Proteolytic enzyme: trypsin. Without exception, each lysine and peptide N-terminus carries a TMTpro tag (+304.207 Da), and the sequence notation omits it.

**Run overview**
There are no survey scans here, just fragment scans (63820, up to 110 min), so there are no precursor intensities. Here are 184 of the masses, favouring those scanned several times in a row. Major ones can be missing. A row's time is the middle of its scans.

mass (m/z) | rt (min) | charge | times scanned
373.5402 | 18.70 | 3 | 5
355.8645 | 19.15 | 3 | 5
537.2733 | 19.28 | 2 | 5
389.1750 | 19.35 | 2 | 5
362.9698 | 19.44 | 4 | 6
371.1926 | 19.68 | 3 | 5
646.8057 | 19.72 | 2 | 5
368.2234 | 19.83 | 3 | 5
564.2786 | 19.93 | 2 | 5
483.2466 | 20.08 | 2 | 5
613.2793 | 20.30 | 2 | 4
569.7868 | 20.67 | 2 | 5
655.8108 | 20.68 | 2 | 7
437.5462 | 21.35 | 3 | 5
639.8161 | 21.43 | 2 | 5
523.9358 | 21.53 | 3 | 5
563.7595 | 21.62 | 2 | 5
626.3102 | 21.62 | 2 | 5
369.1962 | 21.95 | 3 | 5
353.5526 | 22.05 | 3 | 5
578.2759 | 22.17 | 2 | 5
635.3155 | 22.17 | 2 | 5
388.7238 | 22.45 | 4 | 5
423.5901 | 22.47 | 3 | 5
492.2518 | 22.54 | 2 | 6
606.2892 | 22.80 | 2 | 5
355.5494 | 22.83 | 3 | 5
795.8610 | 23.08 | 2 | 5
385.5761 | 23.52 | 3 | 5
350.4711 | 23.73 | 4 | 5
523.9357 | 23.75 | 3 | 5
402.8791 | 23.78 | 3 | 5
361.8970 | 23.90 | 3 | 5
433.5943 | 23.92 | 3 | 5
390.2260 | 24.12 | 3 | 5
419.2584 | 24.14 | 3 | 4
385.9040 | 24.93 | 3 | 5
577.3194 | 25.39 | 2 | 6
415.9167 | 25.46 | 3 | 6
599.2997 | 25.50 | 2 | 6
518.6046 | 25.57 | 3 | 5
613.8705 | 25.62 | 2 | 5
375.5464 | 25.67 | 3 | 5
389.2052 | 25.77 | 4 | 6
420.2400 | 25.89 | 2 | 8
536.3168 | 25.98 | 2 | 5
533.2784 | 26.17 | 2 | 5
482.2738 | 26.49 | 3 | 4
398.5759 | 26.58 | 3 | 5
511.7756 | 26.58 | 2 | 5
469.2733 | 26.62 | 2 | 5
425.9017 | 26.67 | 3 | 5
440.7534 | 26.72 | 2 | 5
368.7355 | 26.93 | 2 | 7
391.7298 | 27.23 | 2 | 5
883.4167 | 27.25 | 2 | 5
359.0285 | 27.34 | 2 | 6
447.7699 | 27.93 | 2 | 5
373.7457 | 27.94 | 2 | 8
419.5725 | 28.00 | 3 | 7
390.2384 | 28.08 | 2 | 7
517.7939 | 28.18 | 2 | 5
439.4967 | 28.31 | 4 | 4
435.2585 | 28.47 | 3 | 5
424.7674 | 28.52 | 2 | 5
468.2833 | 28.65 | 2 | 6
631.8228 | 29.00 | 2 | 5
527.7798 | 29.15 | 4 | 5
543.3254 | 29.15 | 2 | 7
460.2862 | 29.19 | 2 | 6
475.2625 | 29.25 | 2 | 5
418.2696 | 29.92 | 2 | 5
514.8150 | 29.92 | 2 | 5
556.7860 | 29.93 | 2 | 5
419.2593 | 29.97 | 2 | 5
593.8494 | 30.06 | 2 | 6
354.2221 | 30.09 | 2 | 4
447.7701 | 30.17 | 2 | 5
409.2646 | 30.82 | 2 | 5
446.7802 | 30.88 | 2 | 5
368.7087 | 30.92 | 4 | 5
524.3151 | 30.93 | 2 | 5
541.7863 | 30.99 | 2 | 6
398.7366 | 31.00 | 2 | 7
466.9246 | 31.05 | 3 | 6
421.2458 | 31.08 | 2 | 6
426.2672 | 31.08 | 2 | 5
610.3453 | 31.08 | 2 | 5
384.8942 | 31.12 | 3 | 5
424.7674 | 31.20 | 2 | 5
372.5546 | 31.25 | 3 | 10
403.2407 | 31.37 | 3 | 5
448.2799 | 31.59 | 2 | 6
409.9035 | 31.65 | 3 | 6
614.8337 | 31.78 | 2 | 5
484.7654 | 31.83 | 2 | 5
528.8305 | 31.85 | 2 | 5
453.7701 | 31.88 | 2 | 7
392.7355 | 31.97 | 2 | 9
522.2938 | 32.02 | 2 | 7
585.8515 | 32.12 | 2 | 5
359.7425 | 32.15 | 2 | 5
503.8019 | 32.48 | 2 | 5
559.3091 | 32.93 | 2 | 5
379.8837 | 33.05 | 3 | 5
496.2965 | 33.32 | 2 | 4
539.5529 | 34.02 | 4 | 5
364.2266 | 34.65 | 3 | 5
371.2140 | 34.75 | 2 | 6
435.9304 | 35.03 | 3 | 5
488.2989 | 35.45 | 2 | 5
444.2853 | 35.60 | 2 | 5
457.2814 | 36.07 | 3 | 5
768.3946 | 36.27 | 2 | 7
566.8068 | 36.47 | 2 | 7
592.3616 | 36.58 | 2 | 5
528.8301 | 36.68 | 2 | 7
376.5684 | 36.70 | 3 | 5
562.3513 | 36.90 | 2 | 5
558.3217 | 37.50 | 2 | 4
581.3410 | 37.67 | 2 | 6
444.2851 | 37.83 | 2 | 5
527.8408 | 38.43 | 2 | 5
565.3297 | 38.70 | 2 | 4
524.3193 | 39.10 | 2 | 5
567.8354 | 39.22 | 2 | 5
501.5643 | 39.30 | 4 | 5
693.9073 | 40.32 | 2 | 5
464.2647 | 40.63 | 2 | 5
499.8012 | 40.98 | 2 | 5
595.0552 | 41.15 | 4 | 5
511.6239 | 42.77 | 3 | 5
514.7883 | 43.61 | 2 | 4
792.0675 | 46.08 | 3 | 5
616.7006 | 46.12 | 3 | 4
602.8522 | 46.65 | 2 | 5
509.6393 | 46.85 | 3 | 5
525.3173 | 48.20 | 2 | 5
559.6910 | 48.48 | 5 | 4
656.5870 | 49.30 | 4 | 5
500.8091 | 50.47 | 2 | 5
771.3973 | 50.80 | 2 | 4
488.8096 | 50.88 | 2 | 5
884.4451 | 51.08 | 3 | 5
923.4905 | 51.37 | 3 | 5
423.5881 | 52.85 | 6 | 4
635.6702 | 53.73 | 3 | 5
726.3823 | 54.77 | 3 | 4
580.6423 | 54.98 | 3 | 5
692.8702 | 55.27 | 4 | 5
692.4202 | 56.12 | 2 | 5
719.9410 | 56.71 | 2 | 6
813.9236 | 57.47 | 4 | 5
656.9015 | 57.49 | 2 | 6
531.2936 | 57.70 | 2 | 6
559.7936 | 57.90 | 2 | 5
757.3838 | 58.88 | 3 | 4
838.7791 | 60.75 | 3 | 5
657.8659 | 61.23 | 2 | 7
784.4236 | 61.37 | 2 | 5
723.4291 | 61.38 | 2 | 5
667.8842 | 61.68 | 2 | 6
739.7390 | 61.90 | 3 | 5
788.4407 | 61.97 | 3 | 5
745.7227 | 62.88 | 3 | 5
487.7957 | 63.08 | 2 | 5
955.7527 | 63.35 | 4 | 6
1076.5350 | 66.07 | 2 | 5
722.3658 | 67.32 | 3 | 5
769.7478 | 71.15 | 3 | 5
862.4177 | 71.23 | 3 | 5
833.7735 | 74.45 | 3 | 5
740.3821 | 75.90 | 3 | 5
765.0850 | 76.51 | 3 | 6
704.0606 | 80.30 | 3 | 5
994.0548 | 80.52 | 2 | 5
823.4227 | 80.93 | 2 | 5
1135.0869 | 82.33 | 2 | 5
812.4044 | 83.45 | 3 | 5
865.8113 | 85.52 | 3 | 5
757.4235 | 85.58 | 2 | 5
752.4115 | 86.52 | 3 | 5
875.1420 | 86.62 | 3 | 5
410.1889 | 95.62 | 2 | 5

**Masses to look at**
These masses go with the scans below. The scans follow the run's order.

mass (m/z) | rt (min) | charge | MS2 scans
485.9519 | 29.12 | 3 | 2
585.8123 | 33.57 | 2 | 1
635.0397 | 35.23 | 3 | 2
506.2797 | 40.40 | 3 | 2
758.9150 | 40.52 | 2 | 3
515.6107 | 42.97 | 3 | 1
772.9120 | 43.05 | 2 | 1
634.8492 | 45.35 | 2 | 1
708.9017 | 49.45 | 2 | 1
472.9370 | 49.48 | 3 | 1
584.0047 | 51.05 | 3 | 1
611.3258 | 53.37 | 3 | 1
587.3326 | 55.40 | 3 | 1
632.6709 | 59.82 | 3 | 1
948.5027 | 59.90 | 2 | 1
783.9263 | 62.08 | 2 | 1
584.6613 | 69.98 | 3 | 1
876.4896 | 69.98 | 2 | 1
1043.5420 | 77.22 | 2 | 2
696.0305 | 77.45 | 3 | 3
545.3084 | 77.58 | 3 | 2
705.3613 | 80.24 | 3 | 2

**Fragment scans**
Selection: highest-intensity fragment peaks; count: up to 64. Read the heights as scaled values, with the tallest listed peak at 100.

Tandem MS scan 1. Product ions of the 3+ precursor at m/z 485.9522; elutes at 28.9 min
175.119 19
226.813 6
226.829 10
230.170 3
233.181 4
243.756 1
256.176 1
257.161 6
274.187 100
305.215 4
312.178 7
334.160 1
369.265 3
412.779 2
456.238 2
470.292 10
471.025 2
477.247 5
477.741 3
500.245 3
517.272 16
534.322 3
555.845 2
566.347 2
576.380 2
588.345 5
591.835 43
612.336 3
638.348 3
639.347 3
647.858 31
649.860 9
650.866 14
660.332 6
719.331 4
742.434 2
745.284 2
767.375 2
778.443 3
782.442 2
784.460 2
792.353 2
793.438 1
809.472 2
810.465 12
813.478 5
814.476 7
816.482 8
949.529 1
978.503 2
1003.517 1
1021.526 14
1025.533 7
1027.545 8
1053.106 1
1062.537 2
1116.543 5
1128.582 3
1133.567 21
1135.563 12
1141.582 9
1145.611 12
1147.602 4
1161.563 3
Peptide call: no confident match

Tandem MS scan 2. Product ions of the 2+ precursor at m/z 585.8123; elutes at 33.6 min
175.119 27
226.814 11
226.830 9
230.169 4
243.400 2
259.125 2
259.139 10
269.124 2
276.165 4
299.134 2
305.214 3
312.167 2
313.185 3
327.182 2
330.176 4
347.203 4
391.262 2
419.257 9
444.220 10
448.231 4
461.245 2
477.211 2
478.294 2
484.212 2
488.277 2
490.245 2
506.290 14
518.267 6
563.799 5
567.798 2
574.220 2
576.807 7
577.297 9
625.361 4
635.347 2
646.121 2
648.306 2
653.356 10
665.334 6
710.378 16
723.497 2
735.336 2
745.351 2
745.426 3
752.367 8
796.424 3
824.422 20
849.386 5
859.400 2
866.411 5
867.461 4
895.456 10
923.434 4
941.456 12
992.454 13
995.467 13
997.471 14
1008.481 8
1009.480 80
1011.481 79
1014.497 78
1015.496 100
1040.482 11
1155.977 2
Peptide call: NSFGNATR - secure, 99%
What each peak is: 175.12 is y1 | 259.14 is y2-NH3 | 276.17 is y2 | 305.21 is cleaved tag | 330.18 is y3-NH3 | 347.20 is y3 | 391.26 is a1 | 419.26 is b1 | 444.22 is y4-NH3 | 461.25 is y4 | 478.29 is a2 | 488.28 is b2-H2O | 506.29 is b2 | 518.27 is y5 | 576.81 is p-H2O²⁺ | 577.30 is p-NH3²⁺ | 625.36 is a3 | 635.35 is b3-H2O | 648.31 is y6-NH3 | 653.36 is b3 | 665.33 is y6 | 710.38 is b4 | 735.34 is y7-NH3 | 752.37 is y7 | 796.42 is a5 | 824.42 is b5 | 867.46 is a6 | 895.46 is b6

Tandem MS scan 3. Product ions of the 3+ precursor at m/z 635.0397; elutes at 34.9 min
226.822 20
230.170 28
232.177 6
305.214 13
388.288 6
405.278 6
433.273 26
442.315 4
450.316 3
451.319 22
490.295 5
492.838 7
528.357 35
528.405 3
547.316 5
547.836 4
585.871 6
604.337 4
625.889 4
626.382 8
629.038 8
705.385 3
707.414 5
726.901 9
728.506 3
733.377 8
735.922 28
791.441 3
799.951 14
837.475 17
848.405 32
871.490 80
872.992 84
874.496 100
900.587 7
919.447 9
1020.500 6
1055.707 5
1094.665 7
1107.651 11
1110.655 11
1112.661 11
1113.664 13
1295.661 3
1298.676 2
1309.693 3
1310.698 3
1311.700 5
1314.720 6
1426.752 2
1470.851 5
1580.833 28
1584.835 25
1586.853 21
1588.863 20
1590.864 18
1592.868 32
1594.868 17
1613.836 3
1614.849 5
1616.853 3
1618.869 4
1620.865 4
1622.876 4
Peptide call: QGGGEDATKK - secure, 99%
What each peak is: 305.21 is cleaved tag | 405.28 is a1 | 433.27 is b1 | 442.32 is y2²⁺ | 451.32 is y1 | 490.30 is b2 | 492.84 is y3²⁺ | 528.36 is y4²⁺ | 547.32 is b3 | 585.87 is y5²⁺ | 604.34 is b4 | 629.04 is p-H2O³⁺ | 705.39 is a5 | 707.41 is y8²⁺ | 726.90 is b9²⁺ | 733.38 is b5 | 735.92 is y9²⁺ | 848.41 is b6 | 919.45 is b7 | 1020.50 is b8 | 1055.71 is y4 | 1470.85 is y9

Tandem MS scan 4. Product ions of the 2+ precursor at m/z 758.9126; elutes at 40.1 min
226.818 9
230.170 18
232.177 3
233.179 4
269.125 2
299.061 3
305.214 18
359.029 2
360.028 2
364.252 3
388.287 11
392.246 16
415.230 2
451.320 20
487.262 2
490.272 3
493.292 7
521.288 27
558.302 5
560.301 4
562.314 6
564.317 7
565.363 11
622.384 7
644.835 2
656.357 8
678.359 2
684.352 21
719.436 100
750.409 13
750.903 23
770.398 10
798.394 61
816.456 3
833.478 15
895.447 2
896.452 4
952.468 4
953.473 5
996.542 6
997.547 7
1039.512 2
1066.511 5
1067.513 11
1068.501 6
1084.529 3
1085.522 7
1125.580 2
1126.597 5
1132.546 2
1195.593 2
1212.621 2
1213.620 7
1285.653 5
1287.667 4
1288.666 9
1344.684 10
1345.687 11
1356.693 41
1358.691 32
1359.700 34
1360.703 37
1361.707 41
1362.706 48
Peptide call: SEYNPGNK - secure, 99%
What each peak is: 269.13 is int. NPG | 305.21 is cleaved tag | 364.25 is a1 | 392.25 is b1 | 451.32 is y1 | 493.29 is a2 | 521.29 is b2 | 565.36 is y2 | 622.38 is y3 | 656.36 is a3 | 684.35 is b3 | 719.44 is y4 | 750.41 is p-NH3²⁺ | 770.40 is a4 | 798.39 is b4 | 816.46 is y5-NH3 | 833.48 is y5 | 895.45 is b5 | 952.47 is b6 | 996.54 is y6 | 997.55 is y6+i | 1066.51 is b7 | 1125.58 is y7

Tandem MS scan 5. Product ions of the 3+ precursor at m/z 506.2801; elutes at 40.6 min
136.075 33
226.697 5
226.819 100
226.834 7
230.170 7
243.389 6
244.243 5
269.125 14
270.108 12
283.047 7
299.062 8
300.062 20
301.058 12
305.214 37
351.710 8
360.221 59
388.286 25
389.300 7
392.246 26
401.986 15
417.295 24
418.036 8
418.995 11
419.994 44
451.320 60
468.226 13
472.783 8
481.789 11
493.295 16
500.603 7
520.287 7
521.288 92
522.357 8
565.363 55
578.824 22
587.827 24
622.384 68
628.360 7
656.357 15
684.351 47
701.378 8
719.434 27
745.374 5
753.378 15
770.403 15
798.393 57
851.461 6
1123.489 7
The same neutral mass as scan 4, in a different charge state and at about the same time. Shared peaks include scan 4's b1, b2, b3, b4, y1, y2, y3 and y4.
Peptide call: SEYNPGNK - secure, 99%
What each peak is: 136.08 is imm. Y | 269.13 is int. NPG | 305.21 is cleaved tag | 351.71 is y4-NH3²⁺ | 360.22 is y4²⁺ | 392.25 is b1 | 451.32 is y1 | 493.30 is a2 | 500.60 is p-NH3³⁺ | 521.29 is b2 | 565.36 is y2 | 622.38 is y3 | 656.36 is a3 | 684.35 is b3 | 719.43 is y4 | 770.40 is a4 | 798.39 is b4

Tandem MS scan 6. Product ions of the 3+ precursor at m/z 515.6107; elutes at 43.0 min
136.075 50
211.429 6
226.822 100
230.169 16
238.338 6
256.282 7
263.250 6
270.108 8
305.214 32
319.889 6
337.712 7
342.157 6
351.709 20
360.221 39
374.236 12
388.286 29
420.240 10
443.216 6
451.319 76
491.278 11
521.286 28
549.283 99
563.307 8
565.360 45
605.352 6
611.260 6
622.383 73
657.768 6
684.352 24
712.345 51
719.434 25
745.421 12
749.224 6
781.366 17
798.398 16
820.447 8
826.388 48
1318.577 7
Against scan 5, this peptide measures about 27.99 Da heavier. Recurring here: that scan's y1, y2, y3, y4 and y4²⁺. Shifted by that mass: scan 5's b1 to 420.24, b2 to 549.28, b3 to 712.35, b4 to 826.39.
Peptide call: S(+27.99)EYNPGNK - probable, 90%
What each peak is: 136.08 is imm. Y | 305.21 is cleaved tag | 351.71 is y4-NH3²⁺ | 360.22 is y4²⁺ | 420.24 is b1 | 451.32 is y1 | 521.29 is a2 | 549.28 is b2 | 565.36 is y2 | 605.35 is y3-NH3 | 622.38 is y3 | 684.35 is a3 | 712.35 is b3 | 719.43 is y4 | 798.40 is a4 | 826.39 is b4

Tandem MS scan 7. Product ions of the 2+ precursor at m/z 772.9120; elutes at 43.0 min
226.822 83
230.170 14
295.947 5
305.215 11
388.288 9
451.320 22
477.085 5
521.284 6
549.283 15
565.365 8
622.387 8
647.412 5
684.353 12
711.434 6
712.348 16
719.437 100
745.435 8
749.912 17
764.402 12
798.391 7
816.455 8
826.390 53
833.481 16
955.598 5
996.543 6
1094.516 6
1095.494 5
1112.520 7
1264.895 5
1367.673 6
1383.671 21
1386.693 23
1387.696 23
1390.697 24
Same neutral mass as scan 6, at another charge and at about the same time. Shared peaks include that scan's b2, b3, b4, y1, y2, y3 and y4.
Peptide call: S(+27.99)EYNPGNK - probable, 90%
What each peak is: 305.22 is cleaved tag | 451.32 is y1 | 521.28 is a2 | 549.28 is b2 | 565.37 is y2 | 622.39 is y3 | 684.35 is a3 | 712.35 is b3 | 719.44 is y4 | 764.40 is p-NH3²⁺ | 798.39 is a4 | 816.46 is y5-NH3 | 826.39 is b4 | 833.48 is y5 | 996.54 is y6 | 1094.52 is b7

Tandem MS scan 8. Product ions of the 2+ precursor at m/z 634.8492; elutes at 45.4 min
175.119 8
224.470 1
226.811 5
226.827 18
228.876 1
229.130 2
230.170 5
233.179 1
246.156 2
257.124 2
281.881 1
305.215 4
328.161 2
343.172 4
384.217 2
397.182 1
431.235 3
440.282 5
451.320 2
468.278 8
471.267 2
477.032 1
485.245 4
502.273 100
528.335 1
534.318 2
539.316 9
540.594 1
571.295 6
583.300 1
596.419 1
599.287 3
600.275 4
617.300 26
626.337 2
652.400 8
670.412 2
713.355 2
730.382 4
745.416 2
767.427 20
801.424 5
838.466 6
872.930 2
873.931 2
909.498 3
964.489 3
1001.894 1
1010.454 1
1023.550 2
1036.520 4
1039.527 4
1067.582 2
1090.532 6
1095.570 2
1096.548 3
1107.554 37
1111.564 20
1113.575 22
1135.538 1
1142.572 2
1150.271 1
Peptide call: YALN(+0.98)AANAR - secure, 99%
What each peak is: 175.12 is y1 | 229.13 is y2-NH3 | 246.16 is y2 | 257.12 is int. AAN | 305.22 is cleaved tag | 328.16 is int. AANA | 343.17 is y3-NH3 | 431.24 is y4 | 440.28 is a1 | 468.28 is b1 | 485.25 is y5-NH3 | 502.27 is y5 | 539.32 is b2 | 600.28 is y6-NH3 | 617.30 is y6 | 626.34 is p-NH3²⁺ | 652.40 is b3 | 713.36 is y7-NH3 | 730.38 is y7 | 767.43 is b4 | 801.42 is y8 | 838.47 is b5 | 909.50 is b6 | 1023.55 is b7

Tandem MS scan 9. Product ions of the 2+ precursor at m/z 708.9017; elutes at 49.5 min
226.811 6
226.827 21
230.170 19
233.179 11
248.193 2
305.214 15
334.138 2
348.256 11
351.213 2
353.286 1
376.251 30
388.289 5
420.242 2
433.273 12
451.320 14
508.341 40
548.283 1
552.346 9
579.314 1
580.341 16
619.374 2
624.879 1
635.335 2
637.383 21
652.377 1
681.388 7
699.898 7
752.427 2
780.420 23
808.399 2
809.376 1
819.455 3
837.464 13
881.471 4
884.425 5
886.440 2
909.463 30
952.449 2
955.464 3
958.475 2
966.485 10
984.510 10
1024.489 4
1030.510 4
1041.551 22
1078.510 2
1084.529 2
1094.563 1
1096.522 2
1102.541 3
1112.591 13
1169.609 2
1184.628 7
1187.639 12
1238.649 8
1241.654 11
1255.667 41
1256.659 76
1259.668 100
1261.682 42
Peptide call: AGFEAEGK - secure, 99%
What each peak is: 305.21 is cleaved tag | 334.14 is int. GFE | 348.26 is a1 | 376.25 is b1 | 433.27 is b2 | 451.32 is y1 | 508.34 is y2 | 552.35 is a3 | 580.34 is b3 | 619.37 is y3-H2O | 637.38 is y3 | 699.90 is p-H2O²⁺ | 752.43 is a5 | 780.42 is b5 | 819.46 is y5-H2O | 837.46 is y5 | 881.47 is a6 | 909.46 is b6 | 966.49 is b7 | 1041.55 is y7

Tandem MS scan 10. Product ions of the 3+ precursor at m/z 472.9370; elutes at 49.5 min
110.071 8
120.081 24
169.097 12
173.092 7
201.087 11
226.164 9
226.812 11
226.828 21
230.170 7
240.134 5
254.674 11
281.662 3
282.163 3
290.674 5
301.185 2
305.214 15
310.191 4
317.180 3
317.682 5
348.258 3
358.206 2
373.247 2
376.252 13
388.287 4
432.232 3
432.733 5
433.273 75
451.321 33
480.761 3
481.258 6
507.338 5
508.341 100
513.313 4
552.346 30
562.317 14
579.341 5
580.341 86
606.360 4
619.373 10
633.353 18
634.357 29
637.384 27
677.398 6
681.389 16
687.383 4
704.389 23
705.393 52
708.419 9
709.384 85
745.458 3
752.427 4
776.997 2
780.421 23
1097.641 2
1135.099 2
The same neutral mass as scan 9, in a different charge state and at about the same time. Shared peaks include that scan's b1, b2, b3, b5, y1, y2 and y3.
Peptide call: AGFEAEGK - secure, 99%
What each peak is: 120.08 is imm. F | 173.09 is int. EA-CO | 201.09 is int. EA | 226.16 is y1²⁺ | 254.67 is y2²⁺ | 305.21 is cleaved tag | 310.19 is y3-H2O²⁺ | 348.26 is a1 | 376.25 is b1 | 433.27 is b2 | 451.32 is y1 | 508.34 is y2 | 552.35 is a3 | 580.34 is b3 | 619.37 is y3-H2O | 637.38 is y3 | 681.39 is a4 | 708.42 is y4 | 709.38 is b4 | 752.43 is a5 | 780.42 is b5

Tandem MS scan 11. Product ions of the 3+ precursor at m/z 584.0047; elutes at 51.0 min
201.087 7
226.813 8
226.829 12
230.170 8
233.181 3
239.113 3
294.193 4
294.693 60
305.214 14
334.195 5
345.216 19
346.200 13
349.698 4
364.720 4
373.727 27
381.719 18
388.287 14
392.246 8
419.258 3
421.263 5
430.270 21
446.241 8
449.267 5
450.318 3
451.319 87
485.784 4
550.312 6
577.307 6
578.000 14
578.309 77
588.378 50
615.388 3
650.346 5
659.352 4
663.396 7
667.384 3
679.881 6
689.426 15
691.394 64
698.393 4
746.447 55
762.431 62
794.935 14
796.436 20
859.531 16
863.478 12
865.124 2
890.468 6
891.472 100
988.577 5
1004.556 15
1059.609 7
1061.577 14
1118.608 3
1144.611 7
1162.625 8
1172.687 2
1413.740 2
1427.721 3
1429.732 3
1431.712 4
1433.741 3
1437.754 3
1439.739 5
Peptide call: SGEIAEIGTHK - secure, 99%
What each peak is: 201.09 is int. AE | 239.11 is int. TH | 294.69 is y2²⁺ | 305.21 is cleaved tag | 345.22 is y3²⁺ | 364.72 is y4-H2O²⁺ | 373.73 is y4²⁺ | 392.25 is b1 | 421.26 is y5-H2O²⁺ | 430.27 is y5²⁺ | 449.27 is b2 | 451.32 is y1 | 485.78 is y6-H2O²⁺ | 550.31 is a3 | 578.00 is p-H2O³⁺ | 578.31 is b3 | 588.38 is y2 | 650.35 is b10²⁺ | 663.40 is a4 | 679.88 is y10²⁺ | 689.43 is y3 | 691.39 is b4 | 746.45 is y4 | 762.43 is b5 | 859.53 is y5 | 863.48 is a6 | 891.47 is b6 | 988.58 is y6 | 1004.56 is b7 | 1059.61 is y7 | 1061.58 is b8 | 1144.61 is b9-H2O | 1162.63 is b9 | 1172.69 is y8

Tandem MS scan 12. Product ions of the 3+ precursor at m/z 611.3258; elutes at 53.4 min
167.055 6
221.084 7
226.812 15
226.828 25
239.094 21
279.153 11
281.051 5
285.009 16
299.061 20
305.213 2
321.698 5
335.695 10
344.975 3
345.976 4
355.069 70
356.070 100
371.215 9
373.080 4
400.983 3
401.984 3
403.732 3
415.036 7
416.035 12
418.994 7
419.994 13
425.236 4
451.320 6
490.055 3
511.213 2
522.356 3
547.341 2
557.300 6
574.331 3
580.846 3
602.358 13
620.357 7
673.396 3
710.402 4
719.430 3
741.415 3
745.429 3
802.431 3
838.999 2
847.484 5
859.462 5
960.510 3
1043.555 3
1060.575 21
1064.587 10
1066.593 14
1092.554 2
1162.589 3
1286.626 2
Peptide call: HDIAMTGEVTLQGR - probable, 90%
What each peak is: 279.15 is b2²⁺ | 305.21 is cleaved tag | 335.70 is b3²⁺ | 371.22 is b4²⁺ | 557.30 is b2 | 574.33 is y5 | 673.40 is y6 | 741.42 is b4 | 802.43 is y7 | 859.46 is y8 | 960.51 is y9 | 1162.59 is y11
Further peaks fit a co-eluting peptide: SIDVQISR/2 at m/z 611.36, with 602.36 is y5 | 620.36 is b3 | 719.43 is b4 | 847.48 is b5

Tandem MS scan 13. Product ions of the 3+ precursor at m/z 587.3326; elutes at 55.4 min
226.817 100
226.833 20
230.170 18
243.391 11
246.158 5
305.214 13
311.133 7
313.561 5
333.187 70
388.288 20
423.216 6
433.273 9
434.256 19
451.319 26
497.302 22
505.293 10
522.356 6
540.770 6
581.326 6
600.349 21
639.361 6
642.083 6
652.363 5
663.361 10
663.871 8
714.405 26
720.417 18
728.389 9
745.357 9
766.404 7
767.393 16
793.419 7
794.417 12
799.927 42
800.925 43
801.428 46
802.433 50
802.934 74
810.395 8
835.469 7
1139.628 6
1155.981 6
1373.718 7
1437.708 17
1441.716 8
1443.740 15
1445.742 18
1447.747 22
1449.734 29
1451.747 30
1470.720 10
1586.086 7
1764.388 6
Peptide call: EAFDKIDSAR - secure, 99%
What each peak is: 246.16 is y2 | 305.21 is cleaved tag | 333.19 is y3 | 434.26 is b1 | 497.30 is y6²⁺ | 505.29 is b2 | 581.33 is p-H2O³⁺ | 600.35 is b5²⁺ | 652.36 is b3 | 663.87 is y9²⁺ | 714.41 is b7²⁺ | 767.39 is b4

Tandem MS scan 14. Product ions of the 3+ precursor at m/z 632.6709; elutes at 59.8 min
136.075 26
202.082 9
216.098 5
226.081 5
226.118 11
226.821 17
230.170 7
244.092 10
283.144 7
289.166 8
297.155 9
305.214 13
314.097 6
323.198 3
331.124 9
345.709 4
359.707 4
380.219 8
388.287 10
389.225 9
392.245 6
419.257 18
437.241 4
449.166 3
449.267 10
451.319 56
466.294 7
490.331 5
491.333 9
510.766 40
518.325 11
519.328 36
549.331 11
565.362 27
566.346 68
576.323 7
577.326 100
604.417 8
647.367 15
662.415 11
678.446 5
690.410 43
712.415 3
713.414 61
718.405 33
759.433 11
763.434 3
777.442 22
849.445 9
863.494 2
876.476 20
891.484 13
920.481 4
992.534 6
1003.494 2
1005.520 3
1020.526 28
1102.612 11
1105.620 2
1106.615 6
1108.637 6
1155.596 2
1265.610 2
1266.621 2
Peptide call: SGQISNEYFDK - secure, 99%
What each peak is: 136.08 is imm. Y | 202.08 is int. SN | 216.10 is int. NE-CO | 226.08 is int. NE-H2O | 244.09 is int. NE | 305.21 is cleaved tag | 331.12 is int. SNE | 392.25 is b1 | 449.27 is b2 | 451.32 is y1 | 549.33 is a3 | 566.35 is y2 | 577.33 is b3 | 662.42 is a4 | 690.41 is b4 | 713.41 is y3 | 759.43 is b5-H2O | 777.44 is b5 | 863.49 is a6 | 876.48 is y4 | 891.48 is b6 | 992.53 is a7 | 1003.49 is b7-NH3 | 1005.52 is y5 | 1020.53 is b7
Further peaks fit a co-eluting peptide: NIDAMAQSEPQASQAINK/4 at m/z 631.84, with 565.36 is y2 | 647.37 is b3 | 678.45 is y3 | 718.41 is b4 | 849.45 is b5 | 920.48 is b6

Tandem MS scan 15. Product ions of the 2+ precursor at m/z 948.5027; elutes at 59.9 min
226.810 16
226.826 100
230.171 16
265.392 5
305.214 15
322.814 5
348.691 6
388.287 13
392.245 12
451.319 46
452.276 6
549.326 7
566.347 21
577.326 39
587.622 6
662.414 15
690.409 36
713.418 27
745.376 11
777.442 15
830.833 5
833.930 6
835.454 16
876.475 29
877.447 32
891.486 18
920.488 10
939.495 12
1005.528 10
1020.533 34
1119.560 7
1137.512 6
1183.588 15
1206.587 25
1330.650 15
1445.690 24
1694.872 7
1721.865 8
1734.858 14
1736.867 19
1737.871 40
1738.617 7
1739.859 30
The same neutral mass as scan 14, at another charge and at about the same time. The peaks in common include that scan's b5, b6, b7, y1, y2, y3, y4 and y5.
Peptide call: SGQISNEYFDK - secure, 99%
What each peak is: 305.21 is cleaved tag | 392.25 is b1 | 451.32 is y1 | 549.33 is a3 | 566.35 is y2 | 577.33 is b3 | 662.41 is a4 | 690.41 is b4 | 713.42 is y3 | 777.44 is b5 | 876.48 is y4 | 891.49 is b6 | 939.50 is p-H2O²⁺ | 1005.53 is y5 | 1020.53 is b7 | 1119.56 is y6 | 1183.59 is b8 | 1206.59 is y7 | 1330.65 is b9 | 1445.69 is b10

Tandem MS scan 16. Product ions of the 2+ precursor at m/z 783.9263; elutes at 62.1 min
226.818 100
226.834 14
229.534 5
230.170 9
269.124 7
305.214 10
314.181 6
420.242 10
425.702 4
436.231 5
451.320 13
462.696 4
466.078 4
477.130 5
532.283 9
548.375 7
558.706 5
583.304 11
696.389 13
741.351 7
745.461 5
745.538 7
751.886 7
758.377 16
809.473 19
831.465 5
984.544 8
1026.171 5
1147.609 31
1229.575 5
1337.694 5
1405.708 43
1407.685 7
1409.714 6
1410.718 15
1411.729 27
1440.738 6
Peptide call: DYLLPENSGVR - secure, 99%
What each peak is: 305.21 is cleaved tag | 314.18 is y3-NH3 | 420.24 is b1 | 436.23 is y8²⁺ | 532.28 is y5 | 583.30 is b2 | 696.39 is b3 | 741.35 is y7-NH3 | 758.38 is y7 | 809.47 is b4 | 984.54 is y9 | 1147.61 is y10

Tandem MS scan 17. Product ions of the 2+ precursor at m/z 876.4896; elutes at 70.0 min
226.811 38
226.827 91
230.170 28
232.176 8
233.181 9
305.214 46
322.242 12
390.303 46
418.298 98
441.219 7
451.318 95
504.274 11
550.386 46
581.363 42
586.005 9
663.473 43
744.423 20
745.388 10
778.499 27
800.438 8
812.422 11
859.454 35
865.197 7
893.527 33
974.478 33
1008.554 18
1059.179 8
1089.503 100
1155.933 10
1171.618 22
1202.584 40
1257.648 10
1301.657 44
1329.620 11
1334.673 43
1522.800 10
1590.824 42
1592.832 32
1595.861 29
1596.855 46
Peptide call: IYYDDDIVK - secure, 99%
What each peak is: 305.21 is cleaved tag | 390.30 is a1 | 418.30 is b1 | 451.32 is y1 | 550.39 is y2 | 581.36 is b2 | 663.47 is y3 | 744.42 is b3 | 778.50 is y4 | 859.45 is b4 | 893.53 is y5 | 974.48 is b5 | 1008.55 is y6 | 1089.50 is b6 | 1171.62 is y7 | 1202.58 is b7 | 1301.66 is b8 | 1334.67 is y8

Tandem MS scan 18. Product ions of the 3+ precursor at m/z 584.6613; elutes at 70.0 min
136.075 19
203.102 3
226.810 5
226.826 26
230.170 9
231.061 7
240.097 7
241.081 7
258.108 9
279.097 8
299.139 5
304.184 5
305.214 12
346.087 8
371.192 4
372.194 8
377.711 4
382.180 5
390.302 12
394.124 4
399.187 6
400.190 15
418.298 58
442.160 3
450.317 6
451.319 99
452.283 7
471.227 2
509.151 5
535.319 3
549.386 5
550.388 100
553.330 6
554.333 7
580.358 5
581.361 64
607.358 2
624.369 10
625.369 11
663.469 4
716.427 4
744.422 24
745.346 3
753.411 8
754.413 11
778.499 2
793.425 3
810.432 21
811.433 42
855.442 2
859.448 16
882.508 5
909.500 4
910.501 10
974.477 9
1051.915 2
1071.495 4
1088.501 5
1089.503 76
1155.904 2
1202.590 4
Same neutral mass as scan 17, in a different charge state and at about the same time. Recurring here: scan 17's b4, b5, b6, b7, y1, y2, y3 and y4.
Peptide call: IYYDDDIVK - secure, 99%
What each peak is: 136.08 is imm. Y | 231.06 is int. DD | 279.10 is int. YD | 305.21 is cleaved tag | 346.09 is int. DDD | 390.30 is a1 | 394.12 is int. YDD | 418.30 is b1 | 442.16 is int. YYD | 451.32 is y1 | 509.15 is int. YDDD | 550.39 is y2 | 581.36 is b2 | 663.47 is y3 | 716.43 is a3 | 744.42 is b3 | 778.50 is y4 | 859.45 is b4 | 974.48 is b5 | 1071.50 is b6-H2O | 1089.50 is b6 | 1202.59 is b7

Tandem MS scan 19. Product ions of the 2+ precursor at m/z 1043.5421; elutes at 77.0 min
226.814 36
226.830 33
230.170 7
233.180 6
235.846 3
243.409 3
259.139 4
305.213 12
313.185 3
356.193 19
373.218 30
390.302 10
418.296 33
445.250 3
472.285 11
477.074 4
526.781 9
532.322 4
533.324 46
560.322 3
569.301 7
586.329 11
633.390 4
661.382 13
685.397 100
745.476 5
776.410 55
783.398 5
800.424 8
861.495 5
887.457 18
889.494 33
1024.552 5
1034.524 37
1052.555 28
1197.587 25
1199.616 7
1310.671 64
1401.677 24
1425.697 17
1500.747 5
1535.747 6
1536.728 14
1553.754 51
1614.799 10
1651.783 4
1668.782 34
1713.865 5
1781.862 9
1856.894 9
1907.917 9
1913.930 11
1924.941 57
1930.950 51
Peptide call: LDQDLYFSDVNVPTR - secure, 99%
What each peak is: 259.14 is y2-NH3 | 305.21 is cleaved tag | 313.19 is int. VNV | 356.19 is y3-NH3 | 373.22 is y3 | 390.30 is a1 | 418.30 is b1 | 472.29 is y4 | 533.32 is b2 | 569.30 is y5-NH3 | 586.33 is y5 | 633.39 is a3 | 661.38 is b3 | 685.40 is y6 | 776.41 is b4 | 783.40 is y7-NH3 | 800.42 is y7 | 861.50 is a5 | 887.46 is y8 | 889.49 is b5 | 1034.52 is y9 | 1052.56 is b6 | 1197.59 is y10 | 1199.62 is b7 | 1310.67 is y11 | 1401.68 is b9 | 1425.70 is y12 | 1500.75 is b10 | 1535.75 is y13-H2O | 1536.73 is y13-NH3 | 1553.75 is y13 | 1614.80 is b11 | 1668.78 is y14 | 1713.87 is b12

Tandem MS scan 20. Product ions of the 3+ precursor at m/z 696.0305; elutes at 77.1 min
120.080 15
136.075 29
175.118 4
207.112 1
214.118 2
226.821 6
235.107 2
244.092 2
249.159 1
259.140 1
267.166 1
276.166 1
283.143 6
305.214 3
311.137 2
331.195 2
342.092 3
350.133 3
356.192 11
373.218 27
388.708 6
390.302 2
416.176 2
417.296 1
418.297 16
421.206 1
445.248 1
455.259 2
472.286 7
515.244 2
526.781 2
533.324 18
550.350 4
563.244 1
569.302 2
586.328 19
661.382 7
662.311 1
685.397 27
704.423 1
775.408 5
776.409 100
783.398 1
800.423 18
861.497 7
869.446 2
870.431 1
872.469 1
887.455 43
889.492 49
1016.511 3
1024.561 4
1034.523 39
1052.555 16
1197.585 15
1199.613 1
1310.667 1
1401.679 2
The same neutral mass as scan 19, at another charge and at about the same time. Shared peaks include that scan's y4, y5, y6, y7, y8, y9, y10 and y11.
Peptide call: LDQDLYFSDVNVPTR - secure, 99%
What each peak is: 120.08 is imm. F | 136.08 is imm. Y | 175.12 is y1 | 207.11 is int. FS-CO | 214.12 is int. VN | 235.11 is int. FS | 244.09 is int. DQ | 259.14 is y2-NH3 | 276.17 is y2 | 283.14 is int. YF-CO | 305.21 is cleaved tag | 311.14 is int. YF | 350.13 is int. FSD | 356.19 is y3-NH3 | 373.22 is y3 | 390.30 is a1 | 416.18 is int. SDVN | 418.30 is b1 | 455.26 is y4-NH3 | 472.29 is y4 | 533.32 is b2 | 569.30 is y5-NH3 | 586.33 is y5 | 661.38 is b3 | 685.40 is y6 | 776.41 is b4 | 783.40 is y7-NH3 | 800.42 is y7 | 861.50 is a5 | 869.45 is y8-H2O | 870.43 is y8-NH3 | 872.47 is b5-NH3 | 887.46 is y8 | 889.49 is b5 | 1016.51 is y9-H2O | 1024.56 is a6 | 1034.52 is y9 | 1052.56 is b6 | 1197.59 is y10 | 1199.61 is b7 | 1310.67 is y11 | 1401.68 is b9

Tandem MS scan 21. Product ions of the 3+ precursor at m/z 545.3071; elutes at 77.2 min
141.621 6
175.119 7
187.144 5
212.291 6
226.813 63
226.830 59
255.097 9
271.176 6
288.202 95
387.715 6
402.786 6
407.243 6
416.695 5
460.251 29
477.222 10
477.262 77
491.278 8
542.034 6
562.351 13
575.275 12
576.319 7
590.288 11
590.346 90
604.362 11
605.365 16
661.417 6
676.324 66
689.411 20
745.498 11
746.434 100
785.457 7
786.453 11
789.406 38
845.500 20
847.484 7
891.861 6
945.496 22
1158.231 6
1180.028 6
Peptide call: GDLVGVITDGDIR - secure, 99%
What each peak is: 175.12 is y1 | 271.18 is y2-NH3 | 288.20 is y2 | 460.25 is y4 | 477.26 is b2 | 562.35 is a3 | 575.28 is y5 | 590.35 is b3 | 661.42 is a4 | 676.32 is y6 | 689.41 is b4 | 746.43 is b5 | 789.41 is y7 | 845.50 is b6 | 945.50 is y9

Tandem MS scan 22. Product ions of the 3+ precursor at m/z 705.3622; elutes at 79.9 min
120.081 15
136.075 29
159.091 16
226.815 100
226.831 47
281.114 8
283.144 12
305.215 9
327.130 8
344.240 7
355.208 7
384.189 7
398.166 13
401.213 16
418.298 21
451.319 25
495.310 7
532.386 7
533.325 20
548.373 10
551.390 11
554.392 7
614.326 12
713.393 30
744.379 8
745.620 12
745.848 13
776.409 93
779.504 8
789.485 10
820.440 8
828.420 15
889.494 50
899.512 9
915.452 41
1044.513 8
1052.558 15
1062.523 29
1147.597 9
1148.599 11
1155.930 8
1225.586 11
Relative to scan 20, this peptide measures about 28.00 Da heavier. Recurring here: scan 20's b1, b2, b4, b5 and b6. Moved by the same mass: scan 20's y3 to 401.21, y5 to 614.33, y6 to 713.39, y7 to 828.42, y8 to 915.45.
Peptide call: LDQDLYFSDVNVPT(+27.99)R - probable, 85%
What each peak is: 120.08 is imm. F | 136.08 is imm. Y | 305.22 is cleaved tag | 384.19 is y3-NH3 | 401.21 is y3 | 418.30 is b1 | 533.33 is b2 | 614.33 is y5 | 713.39 is y6 | 776.41 is b4 | 828.42 is y7 | 889.49 is b5 | 915.45 is y8 | 1044.51 is y9-H2O | 1052.56 is b6 | 1062.52 is y9 | 1225.59 is y10

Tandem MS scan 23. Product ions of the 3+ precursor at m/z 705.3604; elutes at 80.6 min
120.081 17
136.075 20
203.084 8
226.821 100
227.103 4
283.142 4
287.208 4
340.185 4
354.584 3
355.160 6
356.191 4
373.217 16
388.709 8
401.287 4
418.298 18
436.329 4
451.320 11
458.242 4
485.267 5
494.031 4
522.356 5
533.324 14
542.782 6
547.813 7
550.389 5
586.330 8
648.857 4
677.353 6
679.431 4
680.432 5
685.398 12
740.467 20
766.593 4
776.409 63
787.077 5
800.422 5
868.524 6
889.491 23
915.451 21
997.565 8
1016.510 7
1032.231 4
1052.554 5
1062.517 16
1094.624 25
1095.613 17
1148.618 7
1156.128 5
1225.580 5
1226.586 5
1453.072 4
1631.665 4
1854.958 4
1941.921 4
The same precursor as scan 22. A modification may sit on another residue here, which would move the fragments between the two sites. Recurring here: that scan's b1, b2, b4, b5, b6, y8, y9 and y10.
Peptide call: LDQDLYFS(+27.99)DVNVPTR - probable, 90%
What each peak is: 120.08 is imm. F | 136.08 is imm. Y | 356.19 is y3-NH3 | 373.22 is y3 | 418.30 is b1 | 533.32 is b2 | 586.33 is y5 | 685.40 is y6 | 776.41 is b4 | 800.42 is y7 | 889.49 is b5 | 915.45 is y8 | 1052.55 is b6 | 1062.52 is y9 | 1225.58 is y10 | 1226.59 is y10+i

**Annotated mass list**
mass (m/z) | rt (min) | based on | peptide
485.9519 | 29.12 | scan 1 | unlabelled
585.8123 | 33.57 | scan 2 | NSFGNATR
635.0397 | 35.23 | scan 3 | QGGGEDATKK
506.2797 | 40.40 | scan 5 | SEYNPGNK
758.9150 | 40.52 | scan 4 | SEYNPGNK
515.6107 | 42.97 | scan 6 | S(+27.99)EYNPGNK
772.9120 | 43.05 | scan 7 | S(+27.99)EYNPGNK
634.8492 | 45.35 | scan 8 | YALN(+0.98)AANAR
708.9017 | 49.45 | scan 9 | AGFEAEGK
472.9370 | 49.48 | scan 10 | AGFEAEGK
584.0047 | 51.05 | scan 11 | SGEIAEIGTHK
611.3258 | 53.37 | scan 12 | HDIAMTGEVTLQGR
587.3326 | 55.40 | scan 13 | EAFDKIDSAR
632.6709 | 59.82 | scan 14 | SGQISNEYFDK
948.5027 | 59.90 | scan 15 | SGQISNEYFDK
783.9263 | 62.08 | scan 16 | DYLLPENSGVR
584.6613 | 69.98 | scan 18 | IYYDDDIVK
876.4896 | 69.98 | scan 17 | IYYDDDIVK
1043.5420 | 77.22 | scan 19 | LDQDLYFSDVNVPTR
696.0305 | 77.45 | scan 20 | LDQDLYFSDVNVPTR
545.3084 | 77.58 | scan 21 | GDLVGVITDGDIR
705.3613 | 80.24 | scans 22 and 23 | LDQDLYFS(+27.99)DVNVPTR